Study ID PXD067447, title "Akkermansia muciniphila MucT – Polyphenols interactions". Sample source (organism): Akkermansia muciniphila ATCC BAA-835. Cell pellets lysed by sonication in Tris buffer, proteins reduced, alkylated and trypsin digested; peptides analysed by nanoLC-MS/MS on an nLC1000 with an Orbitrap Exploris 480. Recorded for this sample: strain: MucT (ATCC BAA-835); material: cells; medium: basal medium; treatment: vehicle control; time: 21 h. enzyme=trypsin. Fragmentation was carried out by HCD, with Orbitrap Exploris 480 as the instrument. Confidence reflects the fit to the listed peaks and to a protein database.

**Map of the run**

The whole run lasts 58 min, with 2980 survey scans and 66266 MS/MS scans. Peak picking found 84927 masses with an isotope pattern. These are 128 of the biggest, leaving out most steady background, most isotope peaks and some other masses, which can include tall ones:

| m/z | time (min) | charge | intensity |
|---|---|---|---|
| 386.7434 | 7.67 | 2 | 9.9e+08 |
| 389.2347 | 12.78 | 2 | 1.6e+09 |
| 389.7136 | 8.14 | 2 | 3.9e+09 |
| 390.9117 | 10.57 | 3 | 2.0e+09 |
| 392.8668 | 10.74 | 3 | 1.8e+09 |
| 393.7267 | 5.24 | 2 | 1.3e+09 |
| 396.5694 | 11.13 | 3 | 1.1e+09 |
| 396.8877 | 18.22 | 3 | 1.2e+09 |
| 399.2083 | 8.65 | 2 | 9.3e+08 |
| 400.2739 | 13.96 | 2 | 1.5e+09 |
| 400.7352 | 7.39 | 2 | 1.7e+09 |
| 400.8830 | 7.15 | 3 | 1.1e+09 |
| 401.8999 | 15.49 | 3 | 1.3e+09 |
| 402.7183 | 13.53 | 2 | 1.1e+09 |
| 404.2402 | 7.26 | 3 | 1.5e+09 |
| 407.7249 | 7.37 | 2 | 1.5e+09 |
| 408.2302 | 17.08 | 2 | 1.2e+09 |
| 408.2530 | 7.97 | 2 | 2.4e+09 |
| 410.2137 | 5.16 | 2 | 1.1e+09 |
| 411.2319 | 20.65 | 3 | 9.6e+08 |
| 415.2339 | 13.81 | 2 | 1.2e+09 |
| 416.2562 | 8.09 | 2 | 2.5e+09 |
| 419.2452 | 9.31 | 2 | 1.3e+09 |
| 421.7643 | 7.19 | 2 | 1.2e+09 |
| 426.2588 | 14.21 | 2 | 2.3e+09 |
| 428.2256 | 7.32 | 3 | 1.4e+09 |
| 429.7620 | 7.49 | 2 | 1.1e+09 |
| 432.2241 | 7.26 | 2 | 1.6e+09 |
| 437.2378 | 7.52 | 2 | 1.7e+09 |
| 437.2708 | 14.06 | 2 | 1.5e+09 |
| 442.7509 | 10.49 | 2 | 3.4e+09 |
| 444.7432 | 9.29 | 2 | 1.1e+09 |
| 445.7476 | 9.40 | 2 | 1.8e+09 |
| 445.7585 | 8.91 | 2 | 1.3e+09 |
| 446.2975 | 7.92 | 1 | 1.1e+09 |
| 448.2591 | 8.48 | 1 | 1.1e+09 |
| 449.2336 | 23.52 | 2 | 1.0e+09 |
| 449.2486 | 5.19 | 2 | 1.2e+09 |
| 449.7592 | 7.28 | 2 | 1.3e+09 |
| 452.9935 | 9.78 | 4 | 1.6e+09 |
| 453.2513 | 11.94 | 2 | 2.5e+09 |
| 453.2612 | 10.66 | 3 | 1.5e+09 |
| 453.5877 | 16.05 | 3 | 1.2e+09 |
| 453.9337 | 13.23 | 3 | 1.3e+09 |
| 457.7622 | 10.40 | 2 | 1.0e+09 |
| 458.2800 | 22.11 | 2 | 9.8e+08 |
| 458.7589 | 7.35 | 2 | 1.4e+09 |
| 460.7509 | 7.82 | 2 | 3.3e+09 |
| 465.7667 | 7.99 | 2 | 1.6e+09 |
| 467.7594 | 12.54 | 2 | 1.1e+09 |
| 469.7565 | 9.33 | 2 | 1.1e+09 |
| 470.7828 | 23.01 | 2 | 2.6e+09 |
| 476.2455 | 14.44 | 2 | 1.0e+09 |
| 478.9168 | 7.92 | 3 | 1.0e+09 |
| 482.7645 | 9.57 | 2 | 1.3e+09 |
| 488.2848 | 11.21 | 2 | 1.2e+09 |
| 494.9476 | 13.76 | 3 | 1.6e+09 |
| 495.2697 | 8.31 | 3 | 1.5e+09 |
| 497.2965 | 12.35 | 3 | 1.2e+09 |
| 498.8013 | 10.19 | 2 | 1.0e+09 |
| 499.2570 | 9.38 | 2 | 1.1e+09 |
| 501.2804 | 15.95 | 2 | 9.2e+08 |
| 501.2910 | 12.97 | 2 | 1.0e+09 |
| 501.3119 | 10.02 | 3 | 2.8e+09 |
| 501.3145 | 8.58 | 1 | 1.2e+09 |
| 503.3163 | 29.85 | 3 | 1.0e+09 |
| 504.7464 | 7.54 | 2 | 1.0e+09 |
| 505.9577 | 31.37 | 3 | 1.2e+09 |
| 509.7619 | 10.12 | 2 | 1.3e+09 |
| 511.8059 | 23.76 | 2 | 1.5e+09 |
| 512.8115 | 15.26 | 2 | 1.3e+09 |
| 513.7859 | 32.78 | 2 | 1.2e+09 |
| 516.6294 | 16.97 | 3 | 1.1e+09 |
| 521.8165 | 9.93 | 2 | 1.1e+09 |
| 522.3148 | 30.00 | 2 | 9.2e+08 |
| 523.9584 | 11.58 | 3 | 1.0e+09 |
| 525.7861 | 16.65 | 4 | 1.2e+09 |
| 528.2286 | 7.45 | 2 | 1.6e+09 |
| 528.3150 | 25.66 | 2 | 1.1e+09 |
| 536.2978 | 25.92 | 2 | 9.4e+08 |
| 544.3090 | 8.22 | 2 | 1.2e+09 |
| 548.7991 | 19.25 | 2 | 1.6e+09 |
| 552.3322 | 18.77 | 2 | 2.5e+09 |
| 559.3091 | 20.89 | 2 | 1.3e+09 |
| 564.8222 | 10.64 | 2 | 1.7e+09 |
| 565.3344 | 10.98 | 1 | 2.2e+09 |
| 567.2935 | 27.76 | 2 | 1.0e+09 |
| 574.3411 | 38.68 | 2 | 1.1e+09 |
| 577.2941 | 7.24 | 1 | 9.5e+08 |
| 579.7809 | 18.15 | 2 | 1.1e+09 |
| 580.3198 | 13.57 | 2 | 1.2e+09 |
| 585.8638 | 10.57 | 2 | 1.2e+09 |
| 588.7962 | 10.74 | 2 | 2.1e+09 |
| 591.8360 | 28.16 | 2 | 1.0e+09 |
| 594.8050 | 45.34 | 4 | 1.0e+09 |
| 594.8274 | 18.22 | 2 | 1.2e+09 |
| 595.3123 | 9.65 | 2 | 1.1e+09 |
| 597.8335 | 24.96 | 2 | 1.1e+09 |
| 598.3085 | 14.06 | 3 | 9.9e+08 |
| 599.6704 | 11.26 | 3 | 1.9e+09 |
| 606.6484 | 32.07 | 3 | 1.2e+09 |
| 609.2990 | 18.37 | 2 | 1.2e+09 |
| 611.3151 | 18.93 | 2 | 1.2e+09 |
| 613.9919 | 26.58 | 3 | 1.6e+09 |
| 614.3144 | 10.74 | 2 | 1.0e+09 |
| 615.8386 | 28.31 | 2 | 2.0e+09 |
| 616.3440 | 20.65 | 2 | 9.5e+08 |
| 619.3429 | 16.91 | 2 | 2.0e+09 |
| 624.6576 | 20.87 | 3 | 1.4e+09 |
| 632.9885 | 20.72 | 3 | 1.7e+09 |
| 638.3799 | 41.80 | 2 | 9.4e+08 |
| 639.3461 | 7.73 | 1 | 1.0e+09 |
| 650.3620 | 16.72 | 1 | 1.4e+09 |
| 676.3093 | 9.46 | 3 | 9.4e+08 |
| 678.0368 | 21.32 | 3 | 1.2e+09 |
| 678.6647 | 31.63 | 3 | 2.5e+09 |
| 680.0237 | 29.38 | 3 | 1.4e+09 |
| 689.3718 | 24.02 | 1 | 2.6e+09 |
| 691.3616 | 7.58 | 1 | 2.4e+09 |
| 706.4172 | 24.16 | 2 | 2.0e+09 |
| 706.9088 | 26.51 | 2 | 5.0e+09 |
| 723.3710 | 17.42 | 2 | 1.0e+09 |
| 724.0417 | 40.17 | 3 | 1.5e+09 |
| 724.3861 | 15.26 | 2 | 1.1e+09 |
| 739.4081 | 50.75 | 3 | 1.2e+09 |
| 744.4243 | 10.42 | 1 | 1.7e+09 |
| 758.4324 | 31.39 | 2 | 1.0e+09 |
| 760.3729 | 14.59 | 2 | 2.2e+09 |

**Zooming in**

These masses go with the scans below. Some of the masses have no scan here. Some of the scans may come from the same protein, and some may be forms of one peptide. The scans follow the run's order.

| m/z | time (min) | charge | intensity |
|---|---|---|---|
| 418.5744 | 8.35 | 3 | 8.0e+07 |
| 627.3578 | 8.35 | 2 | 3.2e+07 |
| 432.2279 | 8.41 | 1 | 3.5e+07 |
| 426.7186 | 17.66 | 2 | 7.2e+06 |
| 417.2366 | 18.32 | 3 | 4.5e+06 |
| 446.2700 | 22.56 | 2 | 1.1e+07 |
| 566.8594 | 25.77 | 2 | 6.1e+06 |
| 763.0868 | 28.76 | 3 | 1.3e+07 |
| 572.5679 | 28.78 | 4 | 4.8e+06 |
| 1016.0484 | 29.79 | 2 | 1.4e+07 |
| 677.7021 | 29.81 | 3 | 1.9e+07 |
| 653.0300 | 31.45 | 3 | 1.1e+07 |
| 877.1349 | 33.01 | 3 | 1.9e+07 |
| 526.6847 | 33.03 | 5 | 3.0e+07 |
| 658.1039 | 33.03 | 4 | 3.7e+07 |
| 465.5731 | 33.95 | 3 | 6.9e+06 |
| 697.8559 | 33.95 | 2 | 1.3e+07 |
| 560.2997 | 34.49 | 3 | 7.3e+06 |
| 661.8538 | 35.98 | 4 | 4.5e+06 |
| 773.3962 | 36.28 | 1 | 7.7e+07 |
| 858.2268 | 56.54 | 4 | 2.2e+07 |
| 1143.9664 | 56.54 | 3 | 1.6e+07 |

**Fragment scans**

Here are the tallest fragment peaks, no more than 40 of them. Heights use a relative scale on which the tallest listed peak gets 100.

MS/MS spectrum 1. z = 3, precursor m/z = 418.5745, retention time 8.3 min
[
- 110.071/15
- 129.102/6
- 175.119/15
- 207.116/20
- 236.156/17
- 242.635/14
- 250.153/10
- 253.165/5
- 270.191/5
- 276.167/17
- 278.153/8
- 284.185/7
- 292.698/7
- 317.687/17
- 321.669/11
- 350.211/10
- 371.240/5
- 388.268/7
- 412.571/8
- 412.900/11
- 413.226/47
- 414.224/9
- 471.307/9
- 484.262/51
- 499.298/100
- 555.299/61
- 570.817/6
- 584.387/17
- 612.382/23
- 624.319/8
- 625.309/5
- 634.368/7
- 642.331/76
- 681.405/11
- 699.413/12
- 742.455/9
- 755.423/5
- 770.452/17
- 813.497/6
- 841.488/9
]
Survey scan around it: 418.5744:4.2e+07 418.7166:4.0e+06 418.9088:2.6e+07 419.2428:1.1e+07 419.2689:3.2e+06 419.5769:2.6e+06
Explained peaks:
m/z 175.119: y(1)
m/z 276.167: y(2)
m/z 413.226: y(3)
m/z 207.116: y(3)++
m/z 484.262: y(4)
m/z 242.635: y(4)++
m/z 555.299: y(5)
m/z 278.153: y(5)++
m/z 642.331: y(6)
m/z 321.669: y(6)++
m/z 755.423: y(7)
m/z 570.817: y(10)++
m/z 270.191: b(2)
m/z 371.240: b(3)
m/z 499.298: b(4)
m/z 250.153: b(4)++
m/z 612.382: b(5)
m/z 699.413: b(6)
m/z 350.211: b(6)++
m/z 770.452: b(7)
m/z 841.488: b(8)
m/z 624.319: y(6)-H2O
m/z 625.309: y(6)-NH3
m/z 253.165: b(2)-NH3
m/z 681.405: b(6)-H2O
m/z 471.307: a(4)
m/z 584.387: a(5)
m/z 742.455: a(7)
m/z 813.497: a(8)
m/z 412.571: precursor-H2O+++
m/z 412.900: precursor-NH3+++
m/z 110.071: imm. H
Candidates:
* IRTQISAAHTR (confidence 0.99)
Source protein: 2-amino-3-ketobutyrate coenzyme A ligase (kbl, B2ULD3)

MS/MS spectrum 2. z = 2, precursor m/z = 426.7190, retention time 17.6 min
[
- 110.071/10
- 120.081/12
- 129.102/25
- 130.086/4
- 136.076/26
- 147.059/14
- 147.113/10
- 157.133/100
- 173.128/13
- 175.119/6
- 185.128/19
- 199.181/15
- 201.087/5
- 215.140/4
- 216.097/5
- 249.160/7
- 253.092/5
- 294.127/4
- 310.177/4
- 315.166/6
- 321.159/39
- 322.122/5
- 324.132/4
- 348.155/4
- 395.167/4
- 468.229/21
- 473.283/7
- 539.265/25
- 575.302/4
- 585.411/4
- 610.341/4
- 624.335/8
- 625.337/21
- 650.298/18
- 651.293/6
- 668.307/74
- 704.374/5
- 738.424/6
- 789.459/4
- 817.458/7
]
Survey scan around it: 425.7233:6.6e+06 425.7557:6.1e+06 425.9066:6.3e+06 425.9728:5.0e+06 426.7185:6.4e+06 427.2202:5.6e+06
Explained peaks:
m/z 147.113: y(1)
m/z 321.159: y(2)
m/z 468.229: y(3)
m/z 539.265: y(4)
m/z 668.307: y(5)
m/z 185.128: b(2)
m/z 129.102: y(1)-H2O
m/z 130.086: y(1)-NH3
m/z 650.298: y(5)-H2O
m/z 157.133: a(2)
m/z 201.087: internal EA
m/z 294.127: internal FC(pam)-CO
m/z 322.122: internal FC(pam)
m/z 348.155: internal EAF
m/z 120.081: imm. F
Candidates:
* AIEAFC(pam)K (confidence 0.90)
Source protein: 2-amino-3-ketobutyrate coenzyme A ligase (kbl, B2ULD3)

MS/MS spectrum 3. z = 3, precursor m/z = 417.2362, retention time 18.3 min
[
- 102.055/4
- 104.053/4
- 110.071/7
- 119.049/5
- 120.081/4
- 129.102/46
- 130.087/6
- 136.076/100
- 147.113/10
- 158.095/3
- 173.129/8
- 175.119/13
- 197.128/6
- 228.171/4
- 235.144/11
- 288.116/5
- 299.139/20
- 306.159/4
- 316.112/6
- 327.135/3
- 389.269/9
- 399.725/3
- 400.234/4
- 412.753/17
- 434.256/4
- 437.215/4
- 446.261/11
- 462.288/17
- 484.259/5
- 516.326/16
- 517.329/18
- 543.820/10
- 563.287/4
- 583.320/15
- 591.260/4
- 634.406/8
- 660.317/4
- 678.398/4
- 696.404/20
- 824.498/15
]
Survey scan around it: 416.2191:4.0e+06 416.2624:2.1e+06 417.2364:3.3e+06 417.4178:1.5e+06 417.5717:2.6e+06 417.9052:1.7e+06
Explained peaks:
m/z 147.113: y(1)
m/z 446.261: y(4)
m/z 583.320: y(5)
m/z 696.404: y(6)
m/z 824.498: y(7)
m/z 412.753: y(7)++
m/z 462.288: y(8)++
m/z 543.820: y(9)++
m/z 327.135: b(2)
m/z 129.102: y(1)-H2O
m/z 130.087: y(1)-NH3
m/z 678.398: y(6)-H2O
m/z 299.139: a(2)
m/z 228.171: internal VK
m/z 437.215: internal HGLE
m/z 102.055: imm. E
m/z 110.071: imm. H
m/z 136.076: imm. Y
Candidates:
* YYVKIHGLEK (confidence 0.99)
Source protein: Uncharacterized protein (Amuc_1144, B2UR85)

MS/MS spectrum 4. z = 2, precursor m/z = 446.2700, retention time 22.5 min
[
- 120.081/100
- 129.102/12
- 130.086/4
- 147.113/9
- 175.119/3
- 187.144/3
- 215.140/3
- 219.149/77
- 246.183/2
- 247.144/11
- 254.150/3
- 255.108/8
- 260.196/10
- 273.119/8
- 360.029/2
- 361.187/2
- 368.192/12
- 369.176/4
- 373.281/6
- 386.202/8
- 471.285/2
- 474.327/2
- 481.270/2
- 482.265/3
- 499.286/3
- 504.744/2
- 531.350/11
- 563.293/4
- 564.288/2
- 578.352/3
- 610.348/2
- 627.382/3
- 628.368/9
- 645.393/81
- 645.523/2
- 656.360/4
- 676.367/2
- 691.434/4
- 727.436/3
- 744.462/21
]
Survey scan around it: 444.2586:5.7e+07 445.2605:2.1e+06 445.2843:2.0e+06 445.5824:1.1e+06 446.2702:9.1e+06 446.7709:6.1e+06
Explained peaks:
m/z 147.113: y(1)
m/z 260.196: y(2)
m/z 373.281: y(3)
m/z 474.327: y(4)
m/z 531.350: y(5)
m/z 645.393: y(6)
m/z 744.462: y(7)
m/z 247.144: b(2)
m/z 361.187: b(3)
m/z 129.102: y(1)-H2O
m/z 130.086: y(1)-NH3
m/z 627.382: y(6)-H2O
m/z 628.368: y(6)-NH3
m/z 727.436: y(7)-NH3
m/z 219.149: a(2)
m/z 187.144: internal TL-CO
m/z 215.140: internal TL
m/z 255.108: internal NGT-H2O
m/z 273.119: internal NGT
m/z 386.202: internal NGTL
m/z 120.081: imm. F
Candidates:
* FVNGTLLK (confidence 0.99)
Source protein: Uncharacterized protein (Amuc_1144, B2UR85)

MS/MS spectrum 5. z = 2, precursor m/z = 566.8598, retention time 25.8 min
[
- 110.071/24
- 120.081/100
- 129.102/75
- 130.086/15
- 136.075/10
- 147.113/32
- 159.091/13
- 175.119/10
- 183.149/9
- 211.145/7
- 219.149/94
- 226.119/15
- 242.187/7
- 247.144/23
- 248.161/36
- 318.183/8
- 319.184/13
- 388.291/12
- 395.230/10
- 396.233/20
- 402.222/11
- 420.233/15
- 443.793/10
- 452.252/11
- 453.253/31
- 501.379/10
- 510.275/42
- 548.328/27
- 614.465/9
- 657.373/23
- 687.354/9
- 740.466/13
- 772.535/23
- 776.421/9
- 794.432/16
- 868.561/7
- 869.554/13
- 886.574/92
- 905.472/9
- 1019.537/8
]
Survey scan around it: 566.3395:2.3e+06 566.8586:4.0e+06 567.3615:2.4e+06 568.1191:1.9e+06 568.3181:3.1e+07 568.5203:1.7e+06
Compared with scan 4, the neutral mass is about 241.18 Da heavier. The peaks in common include that scan's b(2) and y(1). Shifted by that mass: scan 4's y(2) to 501.379 (y(4) here), y(3) to 614.465 (y(5) here), y(5) to 772.535 (y(7) here), y(6) to 886.574 (y(8) here).
Explained peaks:
m/z 147.113: y(1)
m/z 388.291: y(3)
m/z 501.379: y(4)
m/z 614.465: y(5)
m/z 772.535: y(7)
m/z 886.574: y(8)
m/z 443.793: y(8)++
m/z 247.144: b(2)
m/z 129.102: y(1)-H2O
m/z 130.086: y(1)-NH3
m/z 242.187: y(2)-H2O
m/z 868.561: y(8)-H2O
m/z 869.554: y(8)-NH3
m/z 219.149: a(2)
m/z 120.081: imm. F
Candidates:
* FVNGTLLKLK (confidence 0.99)
Source protein: Uncharacterized protein (Amuc_1144, B2UR85)

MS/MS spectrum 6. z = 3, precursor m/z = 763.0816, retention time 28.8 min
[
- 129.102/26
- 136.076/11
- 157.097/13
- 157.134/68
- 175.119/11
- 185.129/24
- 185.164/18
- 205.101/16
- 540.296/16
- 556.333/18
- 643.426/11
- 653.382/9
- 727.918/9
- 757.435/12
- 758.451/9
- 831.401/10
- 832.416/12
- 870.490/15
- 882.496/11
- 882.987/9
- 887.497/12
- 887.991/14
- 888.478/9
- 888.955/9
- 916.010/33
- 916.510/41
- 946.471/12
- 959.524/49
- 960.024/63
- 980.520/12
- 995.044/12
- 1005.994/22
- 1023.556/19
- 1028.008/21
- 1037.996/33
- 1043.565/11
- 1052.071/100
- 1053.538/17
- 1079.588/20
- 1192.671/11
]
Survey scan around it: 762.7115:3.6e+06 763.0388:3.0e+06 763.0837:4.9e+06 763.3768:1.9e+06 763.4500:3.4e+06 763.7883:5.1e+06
Explained peaks:
m/z 643.426: y(5)
m/z 758.451: y(6)
m/z 727.918: y(13)++
m/z 887.497: y(16)++
m/z 916.010: y(17)++
m/z 959.524: y(18)++
m/z 995.044: y(19)++
m/z 1023.556: y(20)++
m/z 1052.071: y(21)++
m/z 185.129: b(2)
m/z 129.102: y(1)-H2O
m/z 157.134: a(2)
m/z 136.076: imm. Y
m/z 887.991: y(16)++ iso1
m/z 916.510: y(17)++ iso1
m/z 960.024: y(18)++ iso1
Candidates:
* ALGGASGGYVSGPKEVVDVLRQK (confidence 0.90)
Source protein: 2-amino-3-ketobutyrate coenzyme A ligase (kbl, B2ULD3)

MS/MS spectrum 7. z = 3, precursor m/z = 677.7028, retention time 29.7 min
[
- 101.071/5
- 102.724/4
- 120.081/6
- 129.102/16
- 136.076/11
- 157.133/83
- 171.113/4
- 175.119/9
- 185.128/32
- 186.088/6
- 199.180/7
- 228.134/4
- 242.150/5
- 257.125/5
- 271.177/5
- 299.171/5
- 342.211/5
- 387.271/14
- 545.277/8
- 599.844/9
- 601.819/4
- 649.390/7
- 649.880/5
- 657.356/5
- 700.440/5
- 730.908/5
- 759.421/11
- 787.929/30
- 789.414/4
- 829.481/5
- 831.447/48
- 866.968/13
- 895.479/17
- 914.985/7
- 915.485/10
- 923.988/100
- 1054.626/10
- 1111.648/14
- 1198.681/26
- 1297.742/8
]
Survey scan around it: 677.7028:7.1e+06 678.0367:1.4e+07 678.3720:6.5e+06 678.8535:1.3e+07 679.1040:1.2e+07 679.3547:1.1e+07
Compared with scan 6, the neutral mass is about 256.14 Da lighter. Recurring here: that scan's b(2). Moved by the same mass, divided by the ion's charge: scan 6's y(13)++ to 599.844 (y(11)++ here), y(16)++ to 759.421 (y(14)++ here), y(17)++ to 787.929 (y(15)++ here), y(18)++ to 831.447 (y(16)++ here), y(19)++ to 866.968 (y(17)++ here).
Explained peaks:
m/z 175.119: y(1)
m/z 387.271: y(3)
m/z 700.440: y(6)
m/z 829.481: y(7)
m/z 1054.626: y(9)
m/z 1111.648: y(10)
m/z 1198.681: y(11)
m/z 599.844: y(11)++
m/z 1297.742: y(12)
m/z 730.908: y(13)++
m/z 759.421: y(14)++
m/z 787.929: y(15)++
m/z 831.447: y(16)++
m/z 866.968: y(17)++
m/z 895.479: y(18)++
m/z 923.988: y(19)++
m/z 185.128: b(2)
m/z 242.150: b(3)
m/z 299.171: b(4)
m/z 271.177: y(2)-NH3
m/z 342.211: y(6)-NH3++
m/z 914.985: y(19)-H2O++
m/z 157.133: a(2)
m/z 171.113: internal LG
m/z 186.088: internal GGA
m/z 228.134: internal LGG
m/z 136.076: imm. Y
m/z 915.485: y(19)-H2O++ iso1
Candidates:
* ALGGASGGYVSGPKEVVDVLR (confidence 0.99)
Source protein: 2-amino-3-ketobutyrate coenzyme A ligase (kbl, B2ULD3)

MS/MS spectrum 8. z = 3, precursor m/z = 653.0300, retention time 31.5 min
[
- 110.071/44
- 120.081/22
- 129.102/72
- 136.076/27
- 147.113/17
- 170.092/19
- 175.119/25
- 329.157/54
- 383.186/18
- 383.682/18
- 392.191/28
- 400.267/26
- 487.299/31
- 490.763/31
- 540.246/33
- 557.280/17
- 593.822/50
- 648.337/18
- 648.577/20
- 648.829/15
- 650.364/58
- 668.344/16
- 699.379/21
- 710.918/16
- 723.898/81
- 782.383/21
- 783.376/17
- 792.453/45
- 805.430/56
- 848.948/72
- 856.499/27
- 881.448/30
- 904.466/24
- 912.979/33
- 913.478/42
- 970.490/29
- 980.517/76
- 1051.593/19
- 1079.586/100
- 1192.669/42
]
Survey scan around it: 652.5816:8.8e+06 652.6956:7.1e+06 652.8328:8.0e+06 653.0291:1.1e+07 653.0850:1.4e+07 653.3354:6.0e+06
Explained peaks:
m/z 147.113: y(1)
m/z 710.918: y(12)++
m/z 792.453: y(13)++
m/z 856.499: y(14)++
m/z 129.102: y(1)-H2O
m/z 648.337: b(10)-NH3++
m/z 120.081: imm. F
m/z 136.076: imm. Y
Candidates:
* NMKYYPIRFVNGTLLK (confidence 0.90)
Source protein: Uncharacterized protein (Amuc_1144, B2UR85)
Probably mixed in: GRDPNKDQSYFLSLMRPDQIAR, 4+, precursor 652.58. Ions: y(1) 175.119, b(3) 329.157, y(4) 487.299, b(6) 668.344, y(6) 699.379, b(7) 783.376

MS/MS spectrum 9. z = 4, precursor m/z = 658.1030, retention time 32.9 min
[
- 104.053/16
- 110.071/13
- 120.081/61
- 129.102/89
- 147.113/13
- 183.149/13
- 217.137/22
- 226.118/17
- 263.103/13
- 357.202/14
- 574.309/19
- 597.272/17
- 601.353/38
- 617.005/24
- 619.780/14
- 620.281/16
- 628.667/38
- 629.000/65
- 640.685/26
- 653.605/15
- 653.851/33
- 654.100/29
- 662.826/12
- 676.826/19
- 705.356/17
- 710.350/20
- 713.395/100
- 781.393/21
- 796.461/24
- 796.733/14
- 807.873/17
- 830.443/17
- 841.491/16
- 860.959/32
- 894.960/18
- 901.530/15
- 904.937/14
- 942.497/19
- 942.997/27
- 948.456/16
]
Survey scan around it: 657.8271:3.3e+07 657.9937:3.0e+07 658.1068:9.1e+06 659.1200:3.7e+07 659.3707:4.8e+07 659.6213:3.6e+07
Explained peaks:
m/z 147.113: y(1)
m/z 597.272: y(5)
m/z 710.350: y(6)
m/z 781.393: y(7)
m/z 894.960: y(15)++
m/z 841.491: b(8)
m/z 860.959: b(15)++
m/z 574.309: b(15)+++
m/z 617.005: b(16)+++
m/z 640.685: b(17)+++
m/z 129.102: y(1)-H2O
m/z 653.605: precursor-H2O++++
m/z 653.851: precursor-NH3++++
m/z 110.071: imm. H
m/z 120.081: imm. F
m/z 654.100: precursor-NH3++++ iso1
Candidates:
* IRTQISAAHTREQLDKAIEAFCK (confidence 0.90)
Source protein: 2-amino-3-ketobutyrate coenzyme A ligase (kbl, B2ULD3)

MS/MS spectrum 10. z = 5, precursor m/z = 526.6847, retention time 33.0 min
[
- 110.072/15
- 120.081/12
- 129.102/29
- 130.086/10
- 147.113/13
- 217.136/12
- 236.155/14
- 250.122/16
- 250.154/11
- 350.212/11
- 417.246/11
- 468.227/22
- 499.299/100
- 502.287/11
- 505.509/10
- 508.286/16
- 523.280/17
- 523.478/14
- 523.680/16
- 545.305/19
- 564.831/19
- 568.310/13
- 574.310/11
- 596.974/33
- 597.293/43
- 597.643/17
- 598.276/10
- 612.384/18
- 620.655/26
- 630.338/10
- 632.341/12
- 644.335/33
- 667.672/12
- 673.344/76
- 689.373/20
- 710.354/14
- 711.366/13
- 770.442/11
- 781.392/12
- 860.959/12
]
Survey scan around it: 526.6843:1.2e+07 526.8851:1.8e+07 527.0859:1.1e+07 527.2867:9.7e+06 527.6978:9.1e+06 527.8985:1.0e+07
Same neutral mass as scan 9, at another charge and at about the same time. Recurring here: that scan's b(15)++, b(15)+++, y(1), y(6) and y(7).
Explained peaks:
m/z 147.113: y(1)
m/z 250.122: y(2)
m/z 468.227: y(4)
m/z 710.354: y(6)
m/z 781.392: y(7)
m/z 596.974: y(15)+++
m/z 620.655: y(16)+++
m/z 644.335: y(17)+++
m/z 673.344: y(18)+++
m/z 499.299: b(4)
m/z 250.154: b(4)++
m/z 612.384: b(5)
m/z 350.212: b(6)++
m/z 860.959: b(15)++
m/z 574.310: b(15)+++
m/z 129.102: y(1)-H2O
m/z 130.086: y(1)-NH3
m/z 523.280: precursor-NH3^5
m/z 110.072: imm. H
m/z 120.081: imm. F
m/z 523.478: precursor-NH3^5 iso1
m/z 523.680: precursor-NH3^5 iso2
Candidates:
* IRTQISAAHTREQLDKAIEAFCK (confidence 0.99)
Source protein: 2-amino-3-ketobutyrate coenzyme A ligase (kbl, B2ULD3)

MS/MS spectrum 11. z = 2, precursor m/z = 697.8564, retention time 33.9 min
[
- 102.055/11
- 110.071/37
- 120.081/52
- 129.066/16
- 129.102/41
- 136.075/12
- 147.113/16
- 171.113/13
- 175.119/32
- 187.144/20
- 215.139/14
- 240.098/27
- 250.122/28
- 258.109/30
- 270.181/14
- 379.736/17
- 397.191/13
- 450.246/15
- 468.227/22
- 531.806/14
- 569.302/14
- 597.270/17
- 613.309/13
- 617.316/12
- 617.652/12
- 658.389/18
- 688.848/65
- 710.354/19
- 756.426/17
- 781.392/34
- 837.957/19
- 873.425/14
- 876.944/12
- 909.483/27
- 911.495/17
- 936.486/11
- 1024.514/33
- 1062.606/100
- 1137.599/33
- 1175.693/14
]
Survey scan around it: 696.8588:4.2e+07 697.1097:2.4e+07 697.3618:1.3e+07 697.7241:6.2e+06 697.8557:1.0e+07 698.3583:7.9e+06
Against scan 9, the neutral mass is about 1234.68 Da lighter. Recurring here: that scan's y(1), y(5), y(6) and y(7).
Explained peaks:
m/z 147.113: y(1)
m/z 250.122: y(2)
m/z 397.191: y(3)
m/z 468.227: y(4)
m/z 597.270: y(5)
m/z 710.354: y(6)
m/z 781.392: y(7)
m/z 909.483: y(8)
m/z 1024.514: y(9)
m/z 1137.599: y(10)
m/z 569.302: y(10)++
m/z 258.109: b(2)
m/z 129.102: y(1)-H2O
m/z 240.098: b(2)-H2O
m/z 102.055: a(1)
m/z 688.848: precursor-H2O++
m/z 120.081: imm. F
Candidates:
* EQLDKAIEAFCK (confidence 0.99)
Source protein: 2-amino-3-ketobutyrate coenzyme A ligase (kbl, B2ULD3)
Probably mixed in: IGVFYGAAHLPGLHGALLER, 3+, precursor 697.73. Ions: b(2) 171.113, y(1) 175.119, b(3) 270.181, y(6) 658.389, y(10) 1062.606, y(11) 1175.693

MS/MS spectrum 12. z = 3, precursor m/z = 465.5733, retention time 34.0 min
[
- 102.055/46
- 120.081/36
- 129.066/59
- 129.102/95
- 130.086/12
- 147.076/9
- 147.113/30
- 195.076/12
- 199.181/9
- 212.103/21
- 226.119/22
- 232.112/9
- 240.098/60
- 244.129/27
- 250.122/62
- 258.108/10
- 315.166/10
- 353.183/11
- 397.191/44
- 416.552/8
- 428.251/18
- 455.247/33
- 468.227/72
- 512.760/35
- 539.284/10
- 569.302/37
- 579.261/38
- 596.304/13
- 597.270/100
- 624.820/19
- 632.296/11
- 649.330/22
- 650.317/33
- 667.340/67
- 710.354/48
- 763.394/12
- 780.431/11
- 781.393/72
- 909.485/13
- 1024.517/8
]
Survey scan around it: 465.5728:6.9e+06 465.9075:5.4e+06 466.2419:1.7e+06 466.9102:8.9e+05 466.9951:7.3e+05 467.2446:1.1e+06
The same neutral mass as scan 11, in a different charge state and at about the same time. The peaks in common include scan 11's y(3), y(4), y(5), y(6), y(7), y(8), y(9) and y(10)++.
Explained peaks:
m/z 147.113: y(1)
m/z 250.122: y(2)
m/z 397.191: y(3)
m/z 468.227: y(4)
m/z 597.270: y(5)
m/z 710.354: y(6)
m/z 781.393: y(7)
m/z 909.485: y(8)
m/z 455.247: y(8)++
m/z 1024.517: y(9)
m/z 512.760: y(9)++
m/z 569.302: y(10)++
m/z 258.108: b(2)
m/z 129.102: y(1)-H2O
m/z 130.086: y(1)-NH3
m/z 232.112: y(2)-H2O
m/z 579.261: y(5)-H2O
m/z 624.820: y(11)-NH3++
m/z 240.098: b(2)-H2O
m/z 353.183: b(3)-H2O
m/z 596.304: b(5)-H2O
m/z 667.340: b(6)-H2O
m/z 780.431: b(7)-H2O
m/z 102.055: a(1)
m/z 244.129: internal DK
m/z 315.166: internal DKA
m/z 428.251: internal LDKA
m/z 120.081: imm. F
Candidates:
* EQLDKAIEAFCK (confidence 0.99)
Source protein: 2-amino-3-ketobutyrate coenzyme A ligase (kbl, B2ULD3)

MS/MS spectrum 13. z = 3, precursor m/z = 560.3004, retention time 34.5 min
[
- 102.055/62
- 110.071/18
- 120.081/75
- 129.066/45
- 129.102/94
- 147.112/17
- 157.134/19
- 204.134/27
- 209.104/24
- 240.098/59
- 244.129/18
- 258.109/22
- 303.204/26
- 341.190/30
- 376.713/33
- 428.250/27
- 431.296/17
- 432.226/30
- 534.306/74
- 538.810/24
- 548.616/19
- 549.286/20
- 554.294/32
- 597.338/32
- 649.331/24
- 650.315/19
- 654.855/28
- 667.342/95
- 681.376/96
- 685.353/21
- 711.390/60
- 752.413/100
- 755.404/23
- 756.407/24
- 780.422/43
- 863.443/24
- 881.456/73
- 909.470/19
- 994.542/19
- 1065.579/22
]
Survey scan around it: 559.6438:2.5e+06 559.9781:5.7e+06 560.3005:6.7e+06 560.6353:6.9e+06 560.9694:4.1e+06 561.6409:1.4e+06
Compared with scan 11, the neutral mass is about 284.18 Da heavier. The peaks in common include that scan's b(2) and y(1). Shifted by that mass: scan 11's y(2) to 534.306 (y(5) here), y(3) to 681.376 (y(6) here), y(4) to 752.413 (y(7) here), y(5) to 881.456 (y(8) here), y(6) to 994.542 (y(9) here).
Explained peaks:
m/z 147.112: y(1)
m/z 204.134: y(2)
m/z 303.204: y(3)
m/z 431.296: y(4)
m/z 534.306: y(5)
m/z 681.376: y(6)
m/z 341.190: y(6)++
m/z 752.413: y(7)
m/z 376.713: y(7)++
m/z 881.456: y(8)
m/z 994.542: y(9)
m/z 1065.579: y(10)
m/z 597.338: y(11)++
m/z 654.855: y(12)++
m/z 711.390: y(13)++
m/z 258.109: b(2)
m/z 685.353: b(6)
m/z 129.102: y(1)-H2O
m/z 863.443: y(8)-H2O
m/z 432.226: y(8)-H2O++
m/z 240.098: b(2)-H2O
m/z 667.342: b(6)-H2O
m/z 780.422: b(7)-H2O
m/z 909.470: b(8)-H2O
m/z 102.055: a(1)
m/z 554.294: precursor-H2O+++
m/z 244.129: internal DK
m/z 428.250: internal LDKA
m/z 120.081: imm. F
Candidates:
* EQLDKAIEAFCKVGK (confidence 0.99)
Source protein: 2-amino-3-ketobutyrate coenzyme A ligase (kbl, B2ULD3)

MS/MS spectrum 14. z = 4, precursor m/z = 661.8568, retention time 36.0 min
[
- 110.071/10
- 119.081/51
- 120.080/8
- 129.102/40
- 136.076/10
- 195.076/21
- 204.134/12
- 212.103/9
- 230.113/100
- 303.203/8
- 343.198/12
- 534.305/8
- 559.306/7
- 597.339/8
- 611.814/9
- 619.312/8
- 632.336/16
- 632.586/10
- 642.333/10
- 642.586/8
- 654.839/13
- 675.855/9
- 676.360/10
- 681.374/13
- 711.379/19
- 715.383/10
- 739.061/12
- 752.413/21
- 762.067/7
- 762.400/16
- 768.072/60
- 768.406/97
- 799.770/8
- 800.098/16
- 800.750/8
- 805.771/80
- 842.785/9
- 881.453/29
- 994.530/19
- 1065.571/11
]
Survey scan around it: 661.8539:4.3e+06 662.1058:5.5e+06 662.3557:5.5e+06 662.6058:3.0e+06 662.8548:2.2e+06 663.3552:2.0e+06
Against scan 13, this peptide measures about 965.52 Da heavier. The peaks in common include that scan's y(3), y(5), y(6), y(7), y(8), y(9), y(10) and y(11)++.
Explained peaks:
m/z 204.134: y(2)
m/z 303.203: y(3)
m/z 534.305: y(5)
m/z 681.374: y(6)
m/z 752.413: y(7)
m/z 881.453: y(8)
m/z 994.530: y(9)
m/z 1065.571: y(10)
m/z 597.339: y(11)++
m/z 715.383: y(19)+++
m/z 739.061: y(20)+++
m/z 768.072: y(21)+++
m/z 805.771: y(22)+++
m/z 230.113: b(2)
m/z 343.198: b(3)
m/z 129.102: y(1)-H2O
m/z 212.103: b(2)-H2O
m/z 110.071: imm. H
m/z 120.080: imm. F
m/z 768.406: y(21)+++ iso1
Candidates:
* TQISAAHTREQLDKAIEAFCKVGK (confidence 0.99)
Source protein: 2-amino-3-ketobutyrate coenzyme A ligase (kbl, B2ULD3)

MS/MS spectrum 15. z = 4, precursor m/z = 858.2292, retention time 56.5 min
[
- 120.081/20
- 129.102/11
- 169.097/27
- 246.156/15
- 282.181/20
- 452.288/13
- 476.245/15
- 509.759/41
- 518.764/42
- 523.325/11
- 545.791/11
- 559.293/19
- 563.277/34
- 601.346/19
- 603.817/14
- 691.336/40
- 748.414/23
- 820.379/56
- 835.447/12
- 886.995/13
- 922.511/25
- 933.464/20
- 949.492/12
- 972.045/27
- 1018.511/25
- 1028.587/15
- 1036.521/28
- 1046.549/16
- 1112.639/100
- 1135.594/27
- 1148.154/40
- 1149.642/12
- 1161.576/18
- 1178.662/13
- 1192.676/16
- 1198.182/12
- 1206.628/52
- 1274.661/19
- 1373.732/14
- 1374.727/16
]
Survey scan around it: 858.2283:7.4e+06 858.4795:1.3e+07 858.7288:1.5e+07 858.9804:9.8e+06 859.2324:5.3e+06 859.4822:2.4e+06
Explained peaks:
m/z 246.156: y(2)
m/z 476.245: y(4)
m/z 563.277: y(5)
m/z 691.336: y(6)
m/z 820.379: y(7)
m/z 933.464: y(8)
m/z 1046.549: y(9)
m/z 1161.576: y(10)
m/z 1274.661: y(11)
m/z 1373.732: y(12)
m/z 886.995: y(16)++
m/z 922.511: y(17)++
m/z 972.045: y(18)++
m/z 1028.587: y(19)++
m/z 1112.639: y(21)++
m/z 1148.154: y(22)++
m/z 601.346: b(5)
m/z 748.414: b(6)
m/z 835.447: b(7)
m/z 949.492: b(8)
m/z 1036.521: b(9)
m/z 518.764: b(9)++
m/z 1135.594: b(10)
m/z 1206.628: b(11)
m/z 603.817: b(11)++
m/z 1374.727: b(13)
m/z 1192.676: b(23)++
m/z 1018.511: b(9)-H2O
m/z 509.759: b(9)-H2O++
m/z 559.293: b(10)-H2O++
m/z 169.097: internal AP
m/z 282.181: internal PAI
m/z 452.288: internal PAIVA
m/z 523.325: internal PAIVAA
m/z 120.081: imm. F
Candidates:
* ARPYLFSNSVAPAIVAASIKVLDLLEQSTEAR (confidence 0.99)
Source protein: 2-amino-3-ketobutyrate coenzyme A ligase (kbl, B2ULD3)

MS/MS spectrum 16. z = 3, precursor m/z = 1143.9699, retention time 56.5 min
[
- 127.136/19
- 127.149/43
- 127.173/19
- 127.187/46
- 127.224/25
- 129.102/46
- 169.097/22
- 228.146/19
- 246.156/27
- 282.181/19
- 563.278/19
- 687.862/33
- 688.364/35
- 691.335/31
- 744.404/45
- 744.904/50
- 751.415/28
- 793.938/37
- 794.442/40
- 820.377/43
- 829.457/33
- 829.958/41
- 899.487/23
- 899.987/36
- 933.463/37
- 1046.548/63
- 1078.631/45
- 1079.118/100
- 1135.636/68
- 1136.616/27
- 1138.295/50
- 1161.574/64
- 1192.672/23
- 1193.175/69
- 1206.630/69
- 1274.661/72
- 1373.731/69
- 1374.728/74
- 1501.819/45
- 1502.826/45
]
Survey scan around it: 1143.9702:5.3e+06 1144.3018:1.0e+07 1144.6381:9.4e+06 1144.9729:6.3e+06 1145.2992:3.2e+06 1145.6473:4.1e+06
Same neutral mass as scan 15, in a different charge state and at about the same time. The peaks in common include scan 15's y(5), y(6), y(7), y(8), y(9), y(10), y(11) and y(12).
Explained peaks:
m/z 246.156: y(2)
m/z 563.278: y(5)
m/z 691.335: y(6)
m/z 820.377: y(7)
m/z 933.463: y(8)
m/z 1046.548: y(9)
m/z 1161.574: y(10)
m/z 1274.661: y(11)
m/z 1373.731: y(12)
m/z 1501.819: y(13)
m/z 751.415: y(13)++
m/z 228.146: b(2)
m/z 1206.630: b(11)
m/z 1374.728: b(13)
m/z 687.862: b(13)++
m/z 744.404: b(14)++
m/z 793.938: b(15)++
m/z 829.457: b(16)++
m/z 1192.672: b(23)++
m/z 899.487: b(18)-H2O++
m/z 899.987: b(18)-NH3++
m/z 1138.295: precursor-NH3+++
m/z 169.097: internal AP
m/z 282.181: internal PAI
m/z 688.364: b(13)++ iso1
m/z 744.904: b(14)++ iso1
m/z 794.442: b(15)++ iso1
m/z 829.958: b(16)++ iso1
m/z 1502.826: y(13) iso1
Candidates:
* ARPYLFSNSVAPAIVAASIKVLDLLEQSTEAR (confidence 0.99)
Source protein: 2-amino-3-ketobutyrate coenzyme A ligase (kbl, B2ULD3)

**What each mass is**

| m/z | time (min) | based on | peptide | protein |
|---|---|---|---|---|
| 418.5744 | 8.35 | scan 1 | IRTQISAAHTR | kbl |
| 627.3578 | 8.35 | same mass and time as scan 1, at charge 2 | IRTQISAAHTR | kbl |
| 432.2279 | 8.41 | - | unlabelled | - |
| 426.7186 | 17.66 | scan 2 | AIEAFC(pam)K | kbl |
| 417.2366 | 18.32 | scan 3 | YYVKIHGLEK | Uncharacterized protein (B2UR85) |
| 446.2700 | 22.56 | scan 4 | FVNGTLLK | Uncharacterized protein (B2UR85) |
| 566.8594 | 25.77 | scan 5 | FVNGTLLKLK | Uncharacterized protein (B2UR85) |
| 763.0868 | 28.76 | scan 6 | ALGGASGGYVSGPKEVVDVLRQK | kbl |
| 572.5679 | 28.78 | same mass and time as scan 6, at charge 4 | ALGGASGGYVSGPKEVVDVLRQK | kbl |
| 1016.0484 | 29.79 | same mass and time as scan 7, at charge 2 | ALGGASGGYVSGPKEVVDVLR | kbl |
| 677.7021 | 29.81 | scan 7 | ALGGASGGYVSGPKEVVDVLR | kbl |
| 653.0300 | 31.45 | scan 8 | NMKYYPIRFVNGTLLK | Uncharacterized protein (B2UR85) |
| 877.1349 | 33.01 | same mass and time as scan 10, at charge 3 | IRTQISAAHTREQLDKAIEAFCK | kbl |
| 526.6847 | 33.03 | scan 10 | IRTQISAAHTREQLDKAIEAFCK | kbl |
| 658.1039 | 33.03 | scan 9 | IRTQISAAHTREQLDKAIEAFCK | kbl |
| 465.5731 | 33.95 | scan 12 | EQLDKAIEAFCK | kbl |
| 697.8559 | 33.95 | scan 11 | EQLDKAIEAFCK | kbl |
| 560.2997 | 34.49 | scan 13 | EQLDKAIEAFCKVGK | kbl |
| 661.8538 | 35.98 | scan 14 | TQISAAHTREQLDKAIEAFCKVGK | kbl |
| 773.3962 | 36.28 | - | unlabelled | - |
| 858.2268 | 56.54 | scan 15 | ARPYLFSNSVAPAIVAASIKVLDLLEQSTEAR | kbl |
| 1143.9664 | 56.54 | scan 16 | ARPYLFSNSVAPAIVAASIKVLDLLEQSTEAR | kbl |

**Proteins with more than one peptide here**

- Scans 1, 2, 6, 7, 9, 10, 11, 12, 13, 14, 15 and 16: 9 peptides of 2-amino-3-ketobutyrate coenzyme A ligase (kbl, B2ULD3). These scans cover residues 246-300 and 368-393 of its 399 residues.
- Scans 3, 4, 5 and 8: 4 peptides of Uncharacterized protein (Amuc_1144, B2UR85). These scans cover residues 54-63 and 124-141 of its 192 residues.